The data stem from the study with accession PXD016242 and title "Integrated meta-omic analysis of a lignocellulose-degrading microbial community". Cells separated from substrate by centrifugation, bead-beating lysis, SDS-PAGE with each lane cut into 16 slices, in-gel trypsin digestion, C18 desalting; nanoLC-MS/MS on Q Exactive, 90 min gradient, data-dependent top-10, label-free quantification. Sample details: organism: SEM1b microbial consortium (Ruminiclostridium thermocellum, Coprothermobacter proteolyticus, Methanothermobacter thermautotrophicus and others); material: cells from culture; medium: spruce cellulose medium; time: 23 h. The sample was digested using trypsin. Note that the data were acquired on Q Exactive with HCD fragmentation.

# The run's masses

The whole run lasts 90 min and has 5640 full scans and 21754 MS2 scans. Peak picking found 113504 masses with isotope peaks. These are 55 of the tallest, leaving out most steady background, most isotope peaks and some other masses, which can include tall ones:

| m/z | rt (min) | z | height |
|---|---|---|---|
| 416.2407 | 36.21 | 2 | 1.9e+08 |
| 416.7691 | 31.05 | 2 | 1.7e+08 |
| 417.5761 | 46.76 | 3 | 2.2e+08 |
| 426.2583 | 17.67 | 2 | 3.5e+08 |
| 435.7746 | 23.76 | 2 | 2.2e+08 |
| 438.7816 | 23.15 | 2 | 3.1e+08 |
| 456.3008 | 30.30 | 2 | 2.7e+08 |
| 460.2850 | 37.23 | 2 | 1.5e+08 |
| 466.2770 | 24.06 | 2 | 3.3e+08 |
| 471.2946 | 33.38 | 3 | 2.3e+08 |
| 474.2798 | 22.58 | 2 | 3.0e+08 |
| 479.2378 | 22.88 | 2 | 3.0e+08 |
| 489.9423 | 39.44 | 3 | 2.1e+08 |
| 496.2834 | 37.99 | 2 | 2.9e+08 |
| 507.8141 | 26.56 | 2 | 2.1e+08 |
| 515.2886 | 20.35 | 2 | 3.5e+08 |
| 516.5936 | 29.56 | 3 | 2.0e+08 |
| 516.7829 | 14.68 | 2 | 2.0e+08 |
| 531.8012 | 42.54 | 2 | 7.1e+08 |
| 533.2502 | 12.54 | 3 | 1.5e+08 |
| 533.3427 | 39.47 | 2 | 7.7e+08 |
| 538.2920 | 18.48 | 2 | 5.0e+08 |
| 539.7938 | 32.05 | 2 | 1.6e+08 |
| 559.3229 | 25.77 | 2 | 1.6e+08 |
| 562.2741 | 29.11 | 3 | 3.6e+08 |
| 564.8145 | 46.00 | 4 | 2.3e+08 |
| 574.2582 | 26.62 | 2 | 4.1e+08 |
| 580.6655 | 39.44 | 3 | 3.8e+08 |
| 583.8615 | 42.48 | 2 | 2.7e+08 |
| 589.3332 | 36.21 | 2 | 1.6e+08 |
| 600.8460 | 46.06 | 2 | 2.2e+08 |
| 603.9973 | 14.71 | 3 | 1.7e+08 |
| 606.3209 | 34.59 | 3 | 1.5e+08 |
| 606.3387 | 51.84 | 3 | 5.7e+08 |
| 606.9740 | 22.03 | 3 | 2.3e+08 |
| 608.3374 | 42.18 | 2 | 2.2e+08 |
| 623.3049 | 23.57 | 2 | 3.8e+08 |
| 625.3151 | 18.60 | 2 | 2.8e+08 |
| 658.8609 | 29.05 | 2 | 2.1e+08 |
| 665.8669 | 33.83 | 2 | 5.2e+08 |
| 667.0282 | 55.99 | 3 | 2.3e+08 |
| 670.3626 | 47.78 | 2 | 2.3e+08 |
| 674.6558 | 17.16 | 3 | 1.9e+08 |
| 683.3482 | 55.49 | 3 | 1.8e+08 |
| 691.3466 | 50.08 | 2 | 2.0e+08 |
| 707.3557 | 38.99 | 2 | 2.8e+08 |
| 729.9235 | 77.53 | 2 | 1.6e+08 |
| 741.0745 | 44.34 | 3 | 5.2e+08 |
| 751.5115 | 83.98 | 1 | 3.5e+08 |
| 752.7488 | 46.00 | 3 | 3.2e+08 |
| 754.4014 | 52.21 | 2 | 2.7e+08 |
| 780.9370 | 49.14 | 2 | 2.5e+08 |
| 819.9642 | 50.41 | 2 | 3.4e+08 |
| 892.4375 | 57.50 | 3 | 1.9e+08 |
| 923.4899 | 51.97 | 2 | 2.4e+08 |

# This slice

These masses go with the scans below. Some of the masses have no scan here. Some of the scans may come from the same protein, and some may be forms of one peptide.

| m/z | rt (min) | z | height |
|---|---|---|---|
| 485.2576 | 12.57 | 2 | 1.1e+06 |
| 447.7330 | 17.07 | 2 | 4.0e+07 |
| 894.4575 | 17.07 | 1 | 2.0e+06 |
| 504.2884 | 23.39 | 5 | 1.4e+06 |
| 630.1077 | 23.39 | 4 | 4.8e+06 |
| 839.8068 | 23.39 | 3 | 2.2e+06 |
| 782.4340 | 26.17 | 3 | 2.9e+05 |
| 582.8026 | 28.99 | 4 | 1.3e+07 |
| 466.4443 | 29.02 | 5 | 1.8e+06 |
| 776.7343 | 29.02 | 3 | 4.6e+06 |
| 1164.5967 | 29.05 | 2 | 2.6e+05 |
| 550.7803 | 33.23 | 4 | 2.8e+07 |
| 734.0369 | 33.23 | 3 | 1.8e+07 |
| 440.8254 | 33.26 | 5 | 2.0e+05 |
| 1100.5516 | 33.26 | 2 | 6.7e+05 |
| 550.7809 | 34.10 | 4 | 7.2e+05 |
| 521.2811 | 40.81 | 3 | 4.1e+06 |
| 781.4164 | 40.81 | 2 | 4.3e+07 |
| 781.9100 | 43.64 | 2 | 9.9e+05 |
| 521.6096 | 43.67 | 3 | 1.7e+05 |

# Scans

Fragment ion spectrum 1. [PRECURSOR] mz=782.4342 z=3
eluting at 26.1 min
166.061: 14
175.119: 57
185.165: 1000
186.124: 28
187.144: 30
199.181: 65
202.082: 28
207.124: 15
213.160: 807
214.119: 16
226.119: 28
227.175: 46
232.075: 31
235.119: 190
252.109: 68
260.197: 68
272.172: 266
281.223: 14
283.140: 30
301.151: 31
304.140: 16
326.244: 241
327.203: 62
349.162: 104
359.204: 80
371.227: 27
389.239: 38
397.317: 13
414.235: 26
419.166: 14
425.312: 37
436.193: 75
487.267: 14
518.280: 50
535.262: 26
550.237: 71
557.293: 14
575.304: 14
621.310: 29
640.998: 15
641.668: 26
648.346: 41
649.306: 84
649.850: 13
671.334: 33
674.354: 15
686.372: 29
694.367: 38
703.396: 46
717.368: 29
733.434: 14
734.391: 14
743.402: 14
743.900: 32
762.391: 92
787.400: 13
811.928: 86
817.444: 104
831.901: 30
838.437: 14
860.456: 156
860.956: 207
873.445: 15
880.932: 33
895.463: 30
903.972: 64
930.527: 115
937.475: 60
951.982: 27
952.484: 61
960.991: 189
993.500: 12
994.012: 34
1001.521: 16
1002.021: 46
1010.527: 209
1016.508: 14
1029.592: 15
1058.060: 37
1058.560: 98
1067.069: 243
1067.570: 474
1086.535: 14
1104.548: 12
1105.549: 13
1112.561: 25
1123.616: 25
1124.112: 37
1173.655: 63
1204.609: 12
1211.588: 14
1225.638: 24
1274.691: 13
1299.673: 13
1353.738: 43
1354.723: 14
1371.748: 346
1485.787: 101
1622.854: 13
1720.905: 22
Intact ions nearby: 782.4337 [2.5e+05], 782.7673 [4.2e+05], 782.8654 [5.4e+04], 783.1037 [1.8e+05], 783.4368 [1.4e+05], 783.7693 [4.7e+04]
Peaks accounted for: 185.165 is a2 | 186.124 is internal VN-CO | 199.181 is internal II-CO | 202.082 is internal NS | 207.124 is internal PH-CO | 213.160 is b2 | 214.119 is internal VN | 227.175 is internal II | 235.119 is internal PH | 252.109 is internal HN | 260.197 is y2 | 283.140 is internal VNS-H2O | 301.151 is internal VNS | 326.244 is b3 | 327.203 is internal IVN | 349.162 is internal PHN | 371.227 is y3-H2O | 389.239 is y3 | 397.317 is a4 | 414.235 is internal IVNS | 425.312 is b4 | 436.193 is internal NSPH | 518.280 is y4 | 557.293 is internal K(+57.02)EEL | 649.850 is b13-H2O(2+) | 686.372 is y12(2+) | 703.396 is y5 | 734.391 is y13-H2O(2+) | 743.402 is y13(2+) | 811.928 is y14(2+) | 817.444 is y6 | 860.456 is y15(2+) | 860.956 is y15(2+) iso1 | 895.463 is y16-NH3(2+) | 903.972 is y16(2+) | 930.527 is y7 | 951.982 is y17-H2O(2+) | 952.484 is y17-NH3(2+) | 960.991 is y17(2+) | 1001.521 is y18-H2O(2+) | 1002.021 is y18-NH3(2+) | 1010.527 is y18(2+) | 1029.592 is y8 | 1058.060 is y19-H2O(2+) | 1058.560 is y19-NH3(2+) | 1067.069 is y19(2+) | 1067.570 is y19(2+) iso1 | 1123.616 is y20(2+) | 1124.112 is y20(2+) iso1 | 1173.655 is y10 | 1274.691 is y11 | 1299.673 is b13-NH3 | 1353.738 is y12-H2O | 1354.723 is y12-NH3 | 1371.748 is y12 | 1485.787 is y13 | 1622.854 is y14
Best match: VIIVNSPHNPTGSVLNK(+57.02)EELK 40%; else VIIVNSPHNPTGSVLNKE(+57.02)ELK 35%
Too few site-determining ions to place the modification firmly.

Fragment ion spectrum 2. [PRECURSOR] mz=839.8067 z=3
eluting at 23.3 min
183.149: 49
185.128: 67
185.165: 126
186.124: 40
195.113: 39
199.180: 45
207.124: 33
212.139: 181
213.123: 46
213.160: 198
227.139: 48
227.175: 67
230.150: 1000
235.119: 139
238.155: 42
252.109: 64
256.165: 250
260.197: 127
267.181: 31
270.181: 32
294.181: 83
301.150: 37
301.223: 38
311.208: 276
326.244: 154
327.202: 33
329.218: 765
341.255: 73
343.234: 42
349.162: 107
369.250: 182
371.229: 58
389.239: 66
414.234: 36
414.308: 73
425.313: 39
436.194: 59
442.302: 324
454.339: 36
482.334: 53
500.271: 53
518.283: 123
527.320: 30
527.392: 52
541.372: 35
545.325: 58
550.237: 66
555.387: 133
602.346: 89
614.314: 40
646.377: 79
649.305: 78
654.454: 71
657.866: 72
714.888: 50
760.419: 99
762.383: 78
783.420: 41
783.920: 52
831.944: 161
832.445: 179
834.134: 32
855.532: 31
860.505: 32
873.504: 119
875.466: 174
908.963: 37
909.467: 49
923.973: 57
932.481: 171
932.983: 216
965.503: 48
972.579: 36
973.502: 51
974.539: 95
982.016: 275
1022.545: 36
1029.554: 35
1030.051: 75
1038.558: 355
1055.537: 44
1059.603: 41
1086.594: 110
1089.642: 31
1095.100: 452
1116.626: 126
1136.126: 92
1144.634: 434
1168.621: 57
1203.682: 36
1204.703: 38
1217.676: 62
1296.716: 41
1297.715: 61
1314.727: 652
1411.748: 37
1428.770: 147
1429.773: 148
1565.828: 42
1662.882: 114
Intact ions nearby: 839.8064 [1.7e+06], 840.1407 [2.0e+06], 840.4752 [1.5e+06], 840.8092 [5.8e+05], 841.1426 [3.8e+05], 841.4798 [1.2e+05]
Peaks accounted for: 185.165 is internal VI-CO | 199.180 is internal II-CO | 207.124 is internal PH-CO | 212.139 is b2-H2O | 213.123 is b2-NH3 | 213.160 is internal VI | 227.175 is internal II | 230.150 is b2 | 235.119 is internal PH | 252.109 is internal HN | 260.197 is y2 | 301.150 is internal VNS | 301.223 is a3 | 311.208 is b3-H2O | 326.244 is internal VII | 327.202 is internal IVN | 329.218 is b3 | 341.255 is internal KVI | 349.162 is internal PHN | 371.229 is y3-H2O | 389.239 is y3 | 414.234 is internal IVNS | 414.308 is a4 | 425.313 is internal VIIV | 436.194 is internal NSPH | 442.302 is b4 | 454.339 is internal KVII | 500.271 is y4-H2O | 518.283 is y4 | 527.392 is a5 | 545.325 is b10(2+) | 555.387 is b5 | 602.346 is b11(2+) | 646.377 is y5 | 654.454 is b6 | 657.866 is y12(2+) | 714.888 is y13(2+) | 760.419 is y6 | 783.420 is y14(2+) | 783.920 is y14(2+) iso1 | 831.944 is y15(2+) | 832.445 is y15(2+) iso1 | 834.134 is parent-NH3(3+) | 855.532 is b8 | 873.504 is y7 | 875.466 is y16(2+) | 923.973 is y17-NH3(2+) | 932.481 is y17(2+) | 932.983 is y17(2+) iso1 | 972.579 is y8 | 973.502 is y18-NH3(2+) | 982.016 is y18(2+) | 1029.554 is y19-H2O(2+) | 1030.051 is y19-NH3(2+) | 1038.558 is y19(2+) | 1059.603 is y9 | 1086.594 is y20-NH3(2+) | 1089.642 is b10 | 1095.100 is y20(2+) | 1116.626 is y10 | 1136.126 is y21-NH3(2+) | 1144.634 is y21(2+) | 1203.682 is b11 | 1217.676 is y11 | 1296.716 is y12-H2O | 1297.715 is y12-H2O iso1 | 1314.727 is y12 | 1411.748 is y13-NH3 | 1428.770 is y13 | 1429.773 is y13 iso1 | 1565.828 is y14 | 1662.882 is y15
Best match: TKVIIVNSPHNPTGSVLNKEELK 99%

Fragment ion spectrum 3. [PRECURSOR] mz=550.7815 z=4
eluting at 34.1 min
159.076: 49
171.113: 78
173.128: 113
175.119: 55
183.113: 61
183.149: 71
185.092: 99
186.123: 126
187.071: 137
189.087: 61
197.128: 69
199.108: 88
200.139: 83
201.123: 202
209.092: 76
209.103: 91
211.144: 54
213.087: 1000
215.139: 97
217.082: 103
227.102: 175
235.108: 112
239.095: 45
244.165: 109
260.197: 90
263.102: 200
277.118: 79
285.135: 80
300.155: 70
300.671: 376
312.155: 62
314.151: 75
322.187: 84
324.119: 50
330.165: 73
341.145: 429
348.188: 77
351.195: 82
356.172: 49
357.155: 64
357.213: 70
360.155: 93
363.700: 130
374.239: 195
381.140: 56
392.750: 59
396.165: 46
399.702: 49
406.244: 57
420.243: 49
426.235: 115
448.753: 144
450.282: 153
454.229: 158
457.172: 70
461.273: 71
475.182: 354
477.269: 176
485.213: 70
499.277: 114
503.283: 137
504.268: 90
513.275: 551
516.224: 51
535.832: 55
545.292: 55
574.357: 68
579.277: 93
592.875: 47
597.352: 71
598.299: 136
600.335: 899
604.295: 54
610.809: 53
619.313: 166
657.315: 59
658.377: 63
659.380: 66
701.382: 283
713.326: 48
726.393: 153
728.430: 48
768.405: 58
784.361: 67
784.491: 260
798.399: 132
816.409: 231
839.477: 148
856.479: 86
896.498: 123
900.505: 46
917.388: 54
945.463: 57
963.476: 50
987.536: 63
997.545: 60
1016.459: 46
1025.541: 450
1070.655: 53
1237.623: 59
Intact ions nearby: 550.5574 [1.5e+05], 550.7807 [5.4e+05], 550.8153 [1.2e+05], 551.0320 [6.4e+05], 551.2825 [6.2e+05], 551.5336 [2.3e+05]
Peaks accounted for: 159.076 is internal GE-CO | 171.113 is internal IG | 185.092 is internal PD-CO | 187.071 is internal GE | 189.087 is internal DT-CO | 199.108 is internal TP | 209.092 is internal EP-H2O | 209.103 is internal AH | 213.087 is internal PD | 217.082 is internal DT | 227.102 is internal EP | 235.108 is internal DF-CO | 260.197 is y2 | 263.102 is internal DF | 277.118 is internal FE | 285.135 is internal HF | 300.155 is internal EIG | 300.671 is y5(2+) | 322.187 is internal IAH | 341.145 is internal PEN | 351.195 is y6(2+) | 356.172 is internal AHF | 357.213 is y3-NH3 | 360.155 is internal PDF | 363.700 is b6(2+) | 374.239 is y3 | 399.702 is y7-H2O(2+) | 420.243 is b7(2+) | 448.753 is b8(2+) | 450.282 is b4 | 454.229 is internal PENI | 475.182 is internal PDFD | 485.213 is internal AHFE | 503.283 is y4 | 504.268 is b9-H2O(2+) | 513.275 is b9(2+) | 579.277 is y10-H2O(2+) | 597.352 is b5 | 600.335 is y5 | 619.313 is b11(2+) | 701.382 is y6 | 726.393 is b6 | 798.399 is y7-H2O | 816.409 is y7 | 839.477 is b7 | 896.498 is b8 | 945.463 is y8-H2O | 963.476 is y8 | 997.545 is a9 | 1025.541 is b9 | 1237.623 is b11
Best match: KIAHFEIGEPDFDTPENIK 99%

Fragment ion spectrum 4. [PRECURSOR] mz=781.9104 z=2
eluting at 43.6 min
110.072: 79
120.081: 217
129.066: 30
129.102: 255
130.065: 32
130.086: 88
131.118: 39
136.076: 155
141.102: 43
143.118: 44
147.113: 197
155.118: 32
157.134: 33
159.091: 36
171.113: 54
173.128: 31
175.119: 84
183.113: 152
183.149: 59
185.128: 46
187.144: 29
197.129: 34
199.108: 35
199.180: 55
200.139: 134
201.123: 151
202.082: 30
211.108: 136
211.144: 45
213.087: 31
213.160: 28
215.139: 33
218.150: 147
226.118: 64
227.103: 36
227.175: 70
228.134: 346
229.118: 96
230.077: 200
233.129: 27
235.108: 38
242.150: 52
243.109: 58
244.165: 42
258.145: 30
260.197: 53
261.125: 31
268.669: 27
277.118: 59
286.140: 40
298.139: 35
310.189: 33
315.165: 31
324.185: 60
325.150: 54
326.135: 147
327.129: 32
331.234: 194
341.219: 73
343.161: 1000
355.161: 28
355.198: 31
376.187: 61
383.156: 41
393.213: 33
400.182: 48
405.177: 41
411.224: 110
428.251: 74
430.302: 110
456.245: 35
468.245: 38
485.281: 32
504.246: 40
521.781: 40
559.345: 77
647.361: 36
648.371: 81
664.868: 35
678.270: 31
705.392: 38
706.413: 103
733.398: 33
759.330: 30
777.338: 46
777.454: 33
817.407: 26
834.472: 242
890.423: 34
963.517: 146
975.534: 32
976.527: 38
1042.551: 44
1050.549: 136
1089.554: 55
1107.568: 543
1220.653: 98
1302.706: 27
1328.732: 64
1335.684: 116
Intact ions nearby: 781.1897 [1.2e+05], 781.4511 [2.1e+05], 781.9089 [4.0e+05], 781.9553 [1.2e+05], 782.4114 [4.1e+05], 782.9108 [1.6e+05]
Peaks accounted for: 120.081 is immonium F | 129.066 is internal GA | 129.102 is y1-H2O | 130.086 is y1-NH3 | 143.118 is internal LG-CO | 147.113 is y1 | 157.134 is internal LA-CO | 171.113 is internal LG | 185.128 is internal LA | 200.139 is a2 | 201.123 is y2-NH3 | 202.082 is internal NN(+0.98)-CO | 211.108 is b2-NH3 | 213.160 is internal VL | 218.150 is y2 | 228.134 is b2 | 229.118 is internal N(+0.98)L | 230.077 is internal NN(+0.98) | 258.145 is internal LGS | 277.118 is internal FE | 286.140 is internal N(+0.98)LG | 315.165 is a3 | 325.150 is b3-H2O | 326.135 is b3-NH3 | 331.234 is y3 | 343.161 is b3 | 376.187 is internal FEV | 400.182 is internal NN(+0.98)LG | 405.177 is internal EGAF | 428.251 is a4 | 430.302 is y4 | 456.245 is b4 | 559.345 is y5 | 706.413 is y6 | 777.454 is y7 | 834.472 is y8 | 963.517 is y9 | 1050.549 is y10 | 1089.554 is y11-H2O | 1107.568 is y11 | 1220.653 is y12 | 1335.684 is y13
Best match: LNN(+0.98)LGSEGAFEVLAK 98%

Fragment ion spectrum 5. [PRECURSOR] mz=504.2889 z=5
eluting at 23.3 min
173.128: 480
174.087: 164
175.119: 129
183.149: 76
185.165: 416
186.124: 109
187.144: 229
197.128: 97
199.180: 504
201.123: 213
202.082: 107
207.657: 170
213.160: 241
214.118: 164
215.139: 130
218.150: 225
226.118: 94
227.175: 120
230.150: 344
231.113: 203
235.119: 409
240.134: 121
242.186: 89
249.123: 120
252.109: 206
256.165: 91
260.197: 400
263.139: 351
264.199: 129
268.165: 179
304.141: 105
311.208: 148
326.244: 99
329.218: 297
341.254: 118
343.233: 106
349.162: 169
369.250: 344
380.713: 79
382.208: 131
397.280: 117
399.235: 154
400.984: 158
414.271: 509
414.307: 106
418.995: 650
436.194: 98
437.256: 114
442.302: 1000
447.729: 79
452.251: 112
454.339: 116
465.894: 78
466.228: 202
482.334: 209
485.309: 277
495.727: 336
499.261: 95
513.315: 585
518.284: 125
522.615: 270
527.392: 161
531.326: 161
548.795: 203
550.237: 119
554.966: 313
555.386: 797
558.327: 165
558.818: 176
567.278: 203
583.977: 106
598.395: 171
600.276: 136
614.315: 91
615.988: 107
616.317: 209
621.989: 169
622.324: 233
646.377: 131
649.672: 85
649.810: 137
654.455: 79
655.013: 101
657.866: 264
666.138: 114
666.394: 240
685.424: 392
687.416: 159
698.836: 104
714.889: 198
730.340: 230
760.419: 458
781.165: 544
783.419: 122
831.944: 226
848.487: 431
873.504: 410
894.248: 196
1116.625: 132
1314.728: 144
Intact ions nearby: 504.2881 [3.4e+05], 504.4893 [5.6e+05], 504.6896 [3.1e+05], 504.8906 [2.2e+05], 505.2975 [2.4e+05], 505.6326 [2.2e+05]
Same neutral mass as scan 2, at another charge and at about the same time. The peaks in common include scan 2's y6, y7, y10, y12, y12(2+), y13(2+), y14(2+) and y15(2+).
Peaks accounted for: 230.150 is b2 | 242.186 is y2-H2O | 260.197 is y2 | 311.208 is b3-H2O | 326.244 is internal VII | 329.218 is b3 | 341.254 is internal KVI | 349.162 is internal PHN | 380.713 is y6(2+) | 414.307 is a4 | 436.194 is internal NSPH | 437.256 is y7(2+) | 442.302 is b4 | 454.339 is internal KVII | 518.284 is y4 | 522.615 is y14(3+) | 527.392 is a5 | 554.966 is y15(3+) | 555.386 is b5 | 558.818 is y10(2+) | 583.977 is y16(3+) | 621.989 is y17(3+) | 622.324 is y17(3+) iso1 | 646.377 is y5 | 654.455 is b6 | 655.013 is y18(3+) | 657.866 is y12(2+) | 714.889 is y13(2+) | 760.419 is y6 | 783.419 is y14(2+) | 831.944 is y15(2+) | 873.504 is y7 | 1116.625 is y10 | 1314.728 is y12
Best match: TKVIIVNSPHNPTGSVLNKEELK 99%

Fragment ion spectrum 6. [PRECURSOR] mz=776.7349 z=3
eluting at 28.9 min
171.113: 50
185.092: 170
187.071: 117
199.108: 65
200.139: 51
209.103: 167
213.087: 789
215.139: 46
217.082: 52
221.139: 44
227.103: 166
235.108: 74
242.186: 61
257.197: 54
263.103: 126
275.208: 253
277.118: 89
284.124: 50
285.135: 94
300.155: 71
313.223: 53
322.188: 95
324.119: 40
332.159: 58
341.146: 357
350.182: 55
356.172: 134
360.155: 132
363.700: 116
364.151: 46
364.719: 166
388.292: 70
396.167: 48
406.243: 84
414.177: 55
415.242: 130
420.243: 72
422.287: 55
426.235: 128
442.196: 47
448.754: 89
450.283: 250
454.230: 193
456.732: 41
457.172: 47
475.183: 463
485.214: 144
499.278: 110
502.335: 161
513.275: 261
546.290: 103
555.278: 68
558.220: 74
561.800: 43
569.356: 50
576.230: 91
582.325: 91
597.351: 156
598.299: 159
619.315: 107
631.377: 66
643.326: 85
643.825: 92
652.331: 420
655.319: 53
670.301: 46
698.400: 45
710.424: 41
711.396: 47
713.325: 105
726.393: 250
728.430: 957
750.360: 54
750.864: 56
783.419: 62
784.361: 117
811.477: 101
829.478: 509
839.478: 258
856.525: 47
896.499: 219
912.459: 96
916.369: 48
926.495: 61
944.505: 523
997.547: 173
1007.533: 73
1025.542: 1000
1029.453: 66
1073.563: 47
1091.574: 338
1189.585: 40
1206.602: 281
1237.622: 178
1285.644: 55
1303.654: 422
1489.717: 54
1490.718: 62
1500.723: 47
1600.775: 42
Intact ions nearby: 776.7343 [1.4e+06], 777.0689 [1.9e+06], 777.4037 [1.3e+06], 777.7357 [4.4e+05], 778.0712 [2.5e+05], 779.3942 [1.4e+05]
Against scan 3, this peptide measures about 128.09 Da heavier. The peaks in common include that scan's b7, b7(2+), b8, b8(2+), b9, b9(2+), b11 and b11(2+). Moved by the same mass, divided by the ion's charge: scan 3's y2 to 388.292 (y3 here), y3 to 502.335 (y4 here), y4 to 631.377 (y5 here), y5 to 728.430 (y6 here), y5(2+) to 364.719 (y6(2+) here).
Peaks accounted for: 171.113 is internal IG | 185.092 is internal PD-CO | 187.071 is internal GE | 199.108 is internal TP | 209.103 is internal AH | 213.087 is internal PD | 217.082 is internal DT | 227.103 is internal EP | 235.108 is internal DF-CO | 242.186 is b2 | 257.197 is y2-H2O | 263.103 is internal DF | 275.208 is y2 | 277.118 is internal FE | 284.124 is internal GEP | 285.135 is internal HF | 300.155 is internal EIG | 313.223 is b3 | 322.188 is internal IAH | 341.146 is internal PEN | 356.172 is internal AHF | 360.155 is internal PDF | 363.700 is b6(2+) | 364.151 is internal FDT | 364.719 is y6(2+) | 388.292 is y3 | 396.167 is internal HFE-H2O | 414.177 is internal HFE | 415.242 is y7(2+) | 420.243 is b7(2+) | 422.287 is a4 | 442.196 is internal TPEN | 448.754 is b8(2+) | 450.283 is b4 | 454.230 is internal PENI | 475.183 is internal PDFD | 485.214 is internal AHFE | 502.335 is y4 | 513.275 is b9(2+) | 546.290 is y9(2+) | 561.800 is b10(2+) | 569.356 is a5 | 576.230 is internal PDFDT | 582.325 is internal PENIK | 597.351 is b5 | 619.315 is b11(2+) | 631.377 is y5 | 643.326 is y11-H2O(2+) | 643.825 is y11-H2O(2+) iso1 | 652.331 is y11(2+) | 698.400 is a6 | 710.424 is y6-H2O | 726.393 is b6 | 728.430 is y6 | 750.360 is b13(2+) | 750.864 is b13(2+) iso1 | 811.477 is a7 | 829.478 is y7 | 839.478 is b7 | 896.499 is b8 | 926.495 is y8-H2O | 944.505 is y8 | 997.547 is a9 | 1007.533 is b9-H2O | 1025.542 is b9 | 1073.563 is y9-H2O | 1091.574 is y9 | 1206.602 is y10 | 1237.622 is b11 | 1285.644 is y11-H2O | 1303.654 is y11 | 1489.717 is y13 | 1490.718 is y13 iso1 | 1600.775 is b14
Best match: KIAHFEIGEPDFDTPENIKK 99%

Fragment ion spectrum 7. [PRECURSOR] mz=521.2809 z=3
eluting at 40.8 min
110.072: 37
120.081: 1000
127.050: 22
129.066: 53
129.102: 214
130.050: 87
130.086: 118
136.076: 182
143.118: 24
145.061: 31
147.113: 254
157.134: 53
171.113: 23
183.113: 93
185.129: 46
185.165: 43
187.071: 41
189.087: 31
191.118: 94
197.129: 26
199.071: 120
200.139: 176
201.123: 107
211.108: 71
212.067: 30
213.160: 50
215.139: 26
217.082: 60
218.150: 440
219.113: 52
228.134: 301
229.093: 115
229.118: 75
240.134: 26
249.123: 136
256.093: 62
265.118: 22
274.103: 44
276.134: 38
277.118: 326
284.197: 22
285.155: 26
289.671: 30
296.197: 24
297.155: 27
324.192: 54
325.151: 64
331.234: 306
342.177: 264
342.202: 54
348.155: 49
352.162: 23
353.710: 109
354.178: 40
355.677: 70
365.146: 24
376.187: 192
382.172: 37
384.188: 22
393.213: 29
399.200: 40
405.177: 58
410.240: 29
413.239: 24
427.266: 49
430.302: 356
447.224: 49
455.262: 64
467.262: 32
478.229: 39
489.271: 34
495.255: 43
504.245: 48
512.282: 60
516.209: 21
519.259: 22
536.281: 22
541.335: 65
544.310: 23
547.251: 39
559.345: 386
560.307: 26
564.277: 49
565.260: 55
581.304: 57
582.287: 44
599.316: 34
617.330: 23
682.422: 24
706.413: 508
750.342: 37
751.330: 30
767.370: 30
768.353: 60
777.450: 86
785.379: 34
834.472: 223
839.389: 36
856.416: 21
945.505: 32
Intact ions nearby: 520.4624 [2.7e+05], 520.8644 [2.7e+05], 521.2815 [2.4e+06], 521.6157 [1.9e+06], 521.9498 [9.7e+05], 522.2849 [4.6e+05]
Relative to scan 4, the neutral mass is about 0.99 Da lighter. The peaks in common include scan 4's y1, y2, y3, y4, y5, y6, y7 and y8. Moved by the same mass: that scan's b3 to 342.177, b4 to 455.262.
Peaks accounted for: 120.081 is immonium F | 127.050 is internal GS-H2O | 129.066 is internal GA | 129.102 is y1-H2O | 130.086 is y1-NH3 | 143.118 is internal LG-CO | 145.061 is internal GS | 147.113 is y1 | 157.134 is internal LA-CO | 171.113 is internal LG | 185.129 is internal LA | 185.165 is internal VL-CO | 187.071 is internal EG | 189.087 is internal SE-CO | 191.118 is internal AF-CO | 199.071 is internal SE-H2O | 200.139 is a2 | 201.123 is y2-NH3 | 211.108 is b2-NH3 | 213.160 is internal VL | 217.082 is internal SE | 218.150 is y2 | 219.113 is internal AF | 228.134 is b2 | 229.093 is internal NN | 229.118 is internal EV | 249.123 is internal FE-CO | 256.093 is internal GSE-H2O | 274.103 is internal GSE | 276.134 is internal GAF | 277.118 is internal FE | 284.197 is internal VLA | 285.155 is internal NLG | 324.192 is internal EVL-H2O | 325.151 is b3-NH3 | 331.234 is y3 | 342.177 is b3 | 342.202 is internal EVL | 348.155 is internal AFE | 353.710 is y6(2+) | 376.187 is internal FEV | 399.200 is internal NNLG | 405.177 is internal EGAF | 413.239 is internal EVLA | 427.266 is a4 | 430.302 is y4 | 447.224 is internal AFEV | 455.262 is b4 | 489.271 is internal FEVL | 495.255 is b5-NH3 | 512.282 is b5 | 541.335 is y5-H2O | 559.345 is y5 | 581.304 is b6-H2O | 582.287 is b6-NH3 | 599.316 is b6 | 706.413 is y6 | 767.370 is b8-H2O | 768.353 is b8-NH3 | 777.450 is y7 | 785.379 is b8 | 834.472 is y8 | 839.389 is b9-NH3 | 856.416 is b9 | 945.505 is y9-H2O
Best match: LNNLGSEGAFEVLAK 99%

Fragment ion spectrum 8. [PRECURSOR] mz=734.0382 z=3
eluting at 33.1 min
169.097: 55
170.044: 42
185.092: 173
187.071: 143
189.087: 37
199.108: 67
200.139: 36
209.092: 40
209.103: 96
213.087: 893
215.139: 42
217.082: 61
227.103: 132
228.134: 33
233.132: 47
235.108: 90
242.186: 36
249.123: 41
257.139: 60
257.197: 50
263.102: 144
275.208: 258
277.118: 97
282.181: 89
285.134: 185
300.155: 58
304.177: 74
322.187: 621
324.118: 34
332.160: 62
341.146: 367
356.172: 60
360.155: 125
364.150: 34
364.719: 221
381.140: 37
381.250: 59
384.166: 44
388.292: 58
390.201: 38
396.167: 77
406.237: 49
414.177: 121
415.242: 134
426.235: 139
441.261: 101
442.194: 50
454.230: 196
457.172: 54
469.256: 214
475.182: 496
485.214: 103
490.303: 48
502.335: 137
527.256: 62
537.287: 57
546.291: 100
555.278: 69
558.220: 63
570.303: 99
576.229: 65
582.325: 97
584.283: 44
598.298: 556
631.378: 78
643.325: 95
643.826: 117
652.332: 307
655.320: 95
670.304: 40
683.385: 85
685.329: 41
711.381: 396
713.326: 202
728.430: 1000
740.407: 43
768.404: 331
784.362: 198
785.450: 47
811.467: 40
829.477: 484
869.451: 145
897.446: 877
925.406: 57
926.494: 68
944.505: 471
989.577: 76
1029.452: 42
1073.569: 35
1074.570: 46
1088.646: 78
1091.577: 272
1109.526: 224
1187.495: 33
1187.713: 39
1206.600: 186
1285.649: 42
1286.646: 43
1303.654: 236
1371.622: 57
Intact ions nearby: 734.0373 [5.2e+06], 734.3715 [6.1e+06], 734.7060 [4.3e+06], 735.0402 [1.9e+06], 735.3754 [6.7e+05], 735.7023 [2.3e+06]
Against scan 6, this peptide measures about 128.09 Da lighter. Recurring here: that scan's y7, y7(2+), y8, y9, y9(2+), y10, y11 and y11(2+). Shifted by that mass: scan 6's b4 to 322.187 (b3 here), b5 to 469.256 (b4 here), b6 to 598.298 (b5 here), b7 to 711.381 (b6 here), b8 to 768.404 (b7 here).
Peaks accounted for: 185.092 is internal PD-CO | 187.071 is internal GE | 189.087 is internal DT-CO | 199.108 is internal TP | 200.139 is internal NI-CO | 209.092 is internal EP-H2O | 209.103 is internal AH | 213.087 is internal PD | 217.082 is internal DT | 227.103 is internal EP | 228.134 is internal NI | 235.108 is internal DF-CO | 242.186 is internal IK | 249.123 is internal FE-CO | 257.139 is internal HF-CO | 257.197 is y2-H2O | 263.102 is internal DF | 275.208 is y2 | 277.118 is internal FE | 285.134 is internal HF | 300.155 is internal EIG | 304.177 is b3-H2O | 322.187 is b3 | 341.146 is internal PEN | 356.172 is internal AHF | 360.155 is internal PDF | 364.150 is internal FDT | 364.719 is y6(2+) | 388.292 is y3 | 390.201 is internal FEI | 396.167 is internal HFE-H2O | 406.237 is y7-H2O(2+) | 414.177 is internal HFE | 415.242 is y7(2+) | 441.261 is a4 | 442.194 is internal TPEN | 454.230 is internal PENI | 469.256 is b4 | 475.182 is internal PDFD | 485.214 is internal AHFE | 502.335 is y4 | 537.287 is y9-H2O(2+) | 546.291 is y9(2+) | 570.303 is a5 | 576.229 is internal PDFDT | 582.325 is internal PENIK | 598.298 is b5 | 631.378 is y5 | 643.325 is y11-H2O(2+) | 643.826 is y11-H2O(2+) iso1 | 652.332 is y11(2+) | 683.385 is a6 | 711.381 is b6 | 728.430 is y6 | 740.407 is a7 | 768.404 is b7 | 811.467 is y7-H2O | 829.477 is y7 | 869.451 is a8 | 897.446 is b8 | 926.494 is y8-H2O | 944.505 is y8 | 1073.569 is y9-H2O | 1074.570 is y9-H2O iso1 | 1091.577 is y9 | 1109.526 is b10 | 1206.600 is y10 | 1285.649 is y11-H2O | 1286.646 is y11-H2O iso1 | 1303.654 is y11 | 1371.622 is b12
Best match: IAHFEIGEPDFDTPENIKK 99%

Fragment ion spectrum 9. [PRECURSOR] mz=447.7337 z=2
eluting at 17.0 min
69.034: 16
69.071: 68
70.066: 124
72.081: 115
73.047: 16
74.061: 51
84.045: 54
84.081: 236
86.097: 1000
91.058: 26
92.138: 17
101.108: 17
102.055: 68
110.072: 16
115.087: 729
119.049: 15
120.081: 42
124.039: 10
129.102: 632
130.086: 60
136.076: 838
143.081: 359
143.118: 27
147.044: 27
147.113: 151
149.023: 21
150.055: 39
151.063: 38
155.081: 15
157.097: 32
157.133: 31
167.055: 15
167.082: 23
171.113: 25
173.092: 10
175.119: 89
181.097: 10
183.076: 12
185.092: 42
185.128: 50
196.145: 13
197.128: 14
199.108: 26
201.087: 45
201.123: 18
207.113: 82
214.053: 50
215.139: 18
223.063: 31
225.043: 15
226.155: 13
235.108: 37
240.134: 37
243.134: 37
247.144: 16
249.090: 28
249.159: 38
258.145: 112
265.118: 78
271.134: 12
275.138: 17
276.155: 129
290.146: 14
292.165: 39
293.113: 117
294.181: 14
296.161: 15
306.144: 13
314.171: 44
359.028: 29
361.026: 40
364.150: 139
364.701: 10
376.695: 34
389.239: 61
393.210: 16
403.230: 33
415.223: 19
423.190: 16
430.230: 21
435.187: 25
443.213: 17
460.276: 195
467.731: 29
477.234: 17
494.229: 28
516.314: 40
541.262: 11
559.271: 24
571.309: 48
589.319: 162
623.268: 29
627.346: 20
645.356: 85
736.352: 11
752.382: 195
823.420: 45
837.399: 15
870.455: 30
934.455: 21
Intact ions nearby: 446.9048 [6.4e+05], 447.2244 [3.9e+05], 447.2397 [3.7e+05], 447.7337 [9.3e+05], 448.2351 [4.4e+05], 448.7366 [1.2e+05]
Peaks accounted for: 84.045 is immonium E-H2O | 84.081 is immonium K-NH3 | 86.097 is immonium L/I | 101.108 is immonium K | 102.055 is immonium E | 115.087 is a2 | 129.102 is y1-H2O | 130.086 is y1-NH3 | 136.076 is immonium Y | 143.081 is b2 | 147.113 is y1 | 157.133 is internal AL-CO | 173.092 is internal EA-CO | 183.076 is internal EA-H2O | 185.128 is internal AL | 201.087 is internal EA | 207.113 is internal AY-CO | 215.139 is internal LE-CO | 235.108 is internal AY | 243.134 is internal LE | 258.145 is y2-H2O | 265.118 is internal YE-CO | 276.155 is y2 | 293.113 is internal YE | 296.161 is internal EAL-H2O | 306.144 is b3 | 314.171 is internal EAL | 364.150 is internal AYE | 376.695 is y6(2+) | 389.239 is y3 | 435.187 is b4 | 443.213 is internal EALE | 460.276 is y4 | 477.234 is internal YEAL | 571.309 is y5-H2O | 589.319 is y5 | 752.382 is y6 | 823.420 is y7
Best match: AAYEALEK 99%

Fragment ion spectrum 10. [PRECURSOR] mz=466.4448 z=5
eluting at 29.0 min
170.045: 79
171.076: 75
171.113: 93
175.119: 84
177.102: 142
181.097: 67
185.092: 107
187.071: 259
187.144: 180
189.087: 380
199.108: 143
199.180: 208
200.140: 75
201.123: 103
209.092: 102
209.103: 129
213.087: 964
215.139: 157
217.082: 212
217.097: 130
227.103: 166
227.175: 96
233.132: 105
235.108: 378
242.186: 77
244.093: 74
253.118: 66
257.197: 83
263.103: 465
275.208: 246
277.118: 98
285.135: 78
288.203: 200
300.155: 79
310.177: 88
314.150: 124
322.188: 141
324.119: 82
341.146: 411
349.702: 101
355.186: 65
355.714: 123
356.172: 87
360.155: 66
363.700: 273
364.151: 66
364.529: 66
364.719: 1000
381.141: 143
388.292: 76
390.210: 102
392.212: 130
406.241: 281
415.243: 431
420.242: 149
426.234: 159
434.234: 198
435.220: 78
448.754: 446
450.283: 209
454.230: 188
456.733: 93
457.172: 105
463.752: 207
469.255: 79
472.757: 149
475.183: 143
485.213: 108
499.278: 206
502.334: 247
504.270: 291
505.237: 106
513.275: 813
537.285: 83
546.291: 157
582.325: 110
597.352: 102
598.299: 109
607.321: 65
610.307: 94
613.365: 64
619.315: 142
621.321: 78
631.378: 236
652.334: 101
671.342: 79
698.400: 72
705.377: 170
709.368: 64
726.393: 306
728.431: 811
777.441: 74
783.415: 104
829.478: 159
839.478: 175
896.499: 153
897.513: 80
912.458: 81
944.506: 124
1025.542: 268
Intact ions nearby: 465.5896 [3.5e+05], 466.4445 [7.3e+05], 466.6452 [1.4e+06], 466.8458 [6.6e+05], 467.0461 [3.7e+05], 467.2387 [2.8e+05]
Same neutral mass as scan 6, in a different charge state and at about the same time. Recurring here: that scan's y5, y6, y6(2+), y7, y7(2+), y8, y9(2+) and y11(2+).
Peaks accounted for: 171.113 is internal IG | 181.097 is internal TP-H2O | 185.092 is internal PD-CO | 187.071 is internal GE | 189.087 is internal DT-CO | 199.108 is internal TP | 209.092 is internal EP-H2O | 209.103 is internal AH | 213.087 is internal PD | 217.082 is internal DT | 227.103 is internal EP | 235.108 is internal DF-CO | 242.186 is b2 | 244.093 is internal EN | 257.197 is y2-H2O | 263.103 is internal DF | 275.208 is y2 | 277.118 is internal FE | 285.135 is internal HF | 300.155 is internal EIG | 322.188 is internal IAH | 341.146 is internal PEN | 355.186 is b6-NH3(2+) | 355.714 is y6-H2O(2+) | 356.172 is internal AHF | 360.155 is internal PDF | 363.700 is b6(2+) | 364.151 is internal FDT | 364.529 is y9(3+) | 364.719 is y6(2+) | 388.292 is y3 | 406.241 is y7-H2O(2+) | 415.243 is y7(2+) | 420.242 is b7(2+) | 435.220 is y11(3+) | 448.754 is b8(2+) | 450.283 is b4 | 454.230 is internal PENI | 463.752 is y8-H2O(2+) | 469.255 is internal IAHF | 472.757 is y8(2+) | 475.183 is internal PDFD | 485.213 is internal AHFE | 502.334 is y4 | 504.270 is b9-H2O(2+) | 513.275 is b9(2+) | 537.285 is y9-H2O(2+) | 546.291 is y9(2+) | 582.325 is internal PENIK | 597.352 is b5 | 610.307 is b11-H2O(2+) | 613.365 is y5-H2O | 619.315 is b11(2+) | 631.378 is y5 | 652.334 is y11(2+) | 698.400 is a6 | 709.368 is b6-NH3 | 726.393 is b6 | 728.431 is y6 | 829.478 is y7 | 839.478 is b7 | 896.499 is b8 | 944.506 is y8 | 1025.542 is b9
Best match: KIAHFEIGEPDFDTPENIKK 99%

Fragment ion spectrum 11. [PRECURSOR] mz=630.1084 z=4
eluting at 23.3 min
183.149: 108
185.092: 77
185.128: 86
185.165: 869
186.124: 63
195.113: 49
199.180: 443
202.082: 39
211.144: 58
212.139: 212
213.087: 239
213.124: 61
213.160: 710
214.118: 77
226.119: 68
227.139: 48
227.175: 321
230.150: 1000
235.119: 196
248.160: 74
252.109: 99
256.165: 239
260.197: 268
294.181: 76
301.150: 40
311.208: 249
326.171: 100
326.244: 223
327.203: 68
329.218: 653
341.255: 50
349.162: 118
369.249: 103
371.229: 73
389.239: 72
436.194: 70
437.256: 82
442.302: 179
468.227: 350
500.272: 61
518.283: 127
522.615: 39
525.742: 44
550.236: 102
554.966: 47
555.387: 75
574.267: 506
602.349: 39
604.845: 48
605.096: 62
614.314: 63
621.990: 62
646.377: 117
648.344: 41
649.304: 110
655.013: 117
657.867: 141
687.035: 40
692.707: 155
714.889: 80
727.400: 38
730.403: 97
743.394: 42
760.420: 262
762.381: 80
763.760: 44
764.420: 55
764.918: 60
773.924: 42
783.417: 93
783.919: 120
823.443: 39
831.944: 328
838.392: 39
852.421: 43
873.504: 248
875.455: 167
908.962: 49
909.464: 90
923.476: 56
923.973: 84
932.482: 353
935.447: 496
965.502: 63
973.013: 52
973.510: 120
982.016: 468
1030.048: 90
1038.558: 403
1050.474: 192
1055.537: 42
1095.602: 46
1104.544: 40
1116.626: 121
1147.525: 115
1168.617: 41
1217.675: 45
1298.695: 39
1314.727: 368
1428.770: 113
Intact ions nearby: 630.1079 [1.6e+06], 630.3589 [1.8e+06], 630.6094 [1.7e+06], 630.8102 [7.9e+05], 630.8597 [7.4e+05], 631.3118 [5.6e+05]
The same neutral mass as scan 5, at another charge and at about the same time. Recurring here: scan 5's y12(2+), y13(2+), y14(2+), y14(3+), y15(2+), y15(3+), y17(3+) and y18(3+).
Peaks accounted for: 185.092 is internal SP | 185.165 is internal VI-CO | 186.124 is internal VN-CO | 199.180 is internal II-CO | 202.082 is internal NS | 212.139 is b2-H2O | 213.124 is b2-NH3 | 213.160 is internal VI | 214.118 is internal VN | 227.175 is internal II | 230.150 is b2 | 235.119 is internal PH | 252.109 is internal HN | 260.197 is y2 | 301.150 is internal VNS | 311.208 is b3-H2O | 326.244 is internal VII | 327.203 is internal IVN | 329.218 is b3 | 341.255 is internal KVI | 349.162 is internal PHN | 371.229 is y3-H2O | 389.239 is y3 | 436.194 is internal NSPH | 437.256 is y7(2+) | 442.302 is b4 | 500.272 is y4-H2O | 518.283 is y4 | 522.615 is y14(3+) | 554.966 is y15(3+) | 555.387 is b5 | 602.349 is b11(2+) | 604.845 is y22(4+) | 605.096 is y22(4+) iso1 | 621.990 is y17(3+) | 646.377 is y5 | 655.013 is y18(3+) | 657.867 is y12(2+) | 692.707 is y19(3+) | 714.889 is y13(2+) | 730.403 is y20(3+) | 743.394 is y6-NH3 | 760.420 is y6 | 764.420 is b15-H2O(2+) | 764.918 is b15-H2O(2+) iso1 | 783.417 is y14(2+) | 783.919 is y14(2+) iso1 | 831.944 is y15(2+) | 873.504 is y7 | 875.455 is y16(2+) | 923.476 is y17-H2O(2+) | 923.973 is y17-NH3(2+) | 932.482 is y17(2+) | 973.013 is y18-H2O(2+) | 973.510 is y18-NH3(2+) | 982.016 is y18(2+) | 1030.048 is y19-NH3(2+) | 1038.558 is y19(2+) | 1116.626 is y10 | 1217.675 is y11 | 1314.727 is y12 | 1428.770 is y13
Best match: TKVIIVNSPHNPTGSVLNKEELK 99%

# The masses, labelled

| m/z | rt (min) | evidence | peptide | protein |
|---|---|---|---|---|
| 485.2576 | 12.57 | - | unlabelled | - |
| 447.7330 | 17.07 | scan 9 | AAYEALEK | Aminotransferase (B5Y9Q5) |
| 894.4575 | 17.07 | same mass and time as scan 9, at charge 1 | AAYEALEK | Aminotransferase (B5Y9Q5) |
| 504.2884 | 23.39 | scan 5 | TKVIIVNSPHNPTGSVLNKEELK | Aminotransferase (B5Y9Q5) |
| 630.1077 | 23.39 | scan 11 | TKVIIVNSPHNPTGSVLNKEELK | Aminotransferase (B5Y9Q5) |
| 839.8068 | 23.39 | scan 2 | TKVIIVNSPHNPTGSVLNKEELK | Aminotransferase (B5Y9Q5) |
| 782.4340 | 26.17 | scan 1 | VIIVNSPHNPTGSVLNK(+57.02)EELK (only a guess) | Aminotransferase (B5Y9Q5), if the peptide is right |
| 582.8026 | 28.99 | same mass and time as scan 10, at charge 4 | KIAHFEIGEPDFDTPENIKK | Aminotransferase (B5Y9Q5) |
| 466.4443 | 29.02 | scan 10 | KIAHFEIGEPDFDTPENIKK | Aminotransferase (B5Y9Q5) |
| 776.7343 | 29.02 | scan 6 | KIAHFEIGEPDFDTPENIKK | Aminotransferase (B5Y9Q5) |
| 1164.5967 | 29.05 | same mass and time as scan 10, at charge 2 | KIAHFEIGEPDFDTPENIKK | Aminotransferase (B5Y9Q5) |
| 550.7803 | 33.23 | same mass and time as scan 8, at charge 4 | IAHFEIGEPDFDTPENIKK | Aminotransferase (B5Y9Q5) |
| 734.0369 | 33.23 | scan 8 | IAHFEIGEPDFDTPENIKK | Aminotransferase (B5Y9Q5) |
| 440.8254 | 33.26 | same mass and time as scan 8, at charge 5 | IAHFEIGEPDFDTPENIKK | Aminotransferase (B5Y9Q5) |
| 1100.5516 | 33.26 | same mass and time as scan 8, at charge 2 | IAHFEIGEPDFDTPENIKK | Aminotransferase (B5Y9Q5) |
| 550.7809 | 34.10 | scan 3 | KIAHFEIGEPDFDTPENIK | Aminotransferase (B5Y9Q5) |
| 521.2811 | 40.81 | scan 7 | LNNLGSEGAFEVLAK | Aminotransferase (B5Y9Q5) |
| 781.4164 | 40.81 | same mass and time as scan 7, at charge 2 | LNNLGSEGAFEVLAK | Aminotransferase (B5Y9Q5) |
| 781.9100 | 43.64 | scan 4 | LNN(+0.98)LGSEGAFEVLAK | Aminotransferase (B5Y9Q5) |
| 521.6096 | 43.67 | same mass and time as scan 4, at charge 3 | LNN(+0.98)LGSEGAFEVLAK | Aminotransferase (B5Y9Q5) |

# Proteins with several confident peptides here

- Scans 2, 3, 4, 5, 6, 7, 8, 9, 10 and 11: 6 peptides of Aminotransferase (COPRO5265_1194, B5Y9Q5, Coprothermobacter proteolyticus). These scans cover residues 8-22, 32-59 and 165-187 of its 391 residues. Scan 1 may belong here too.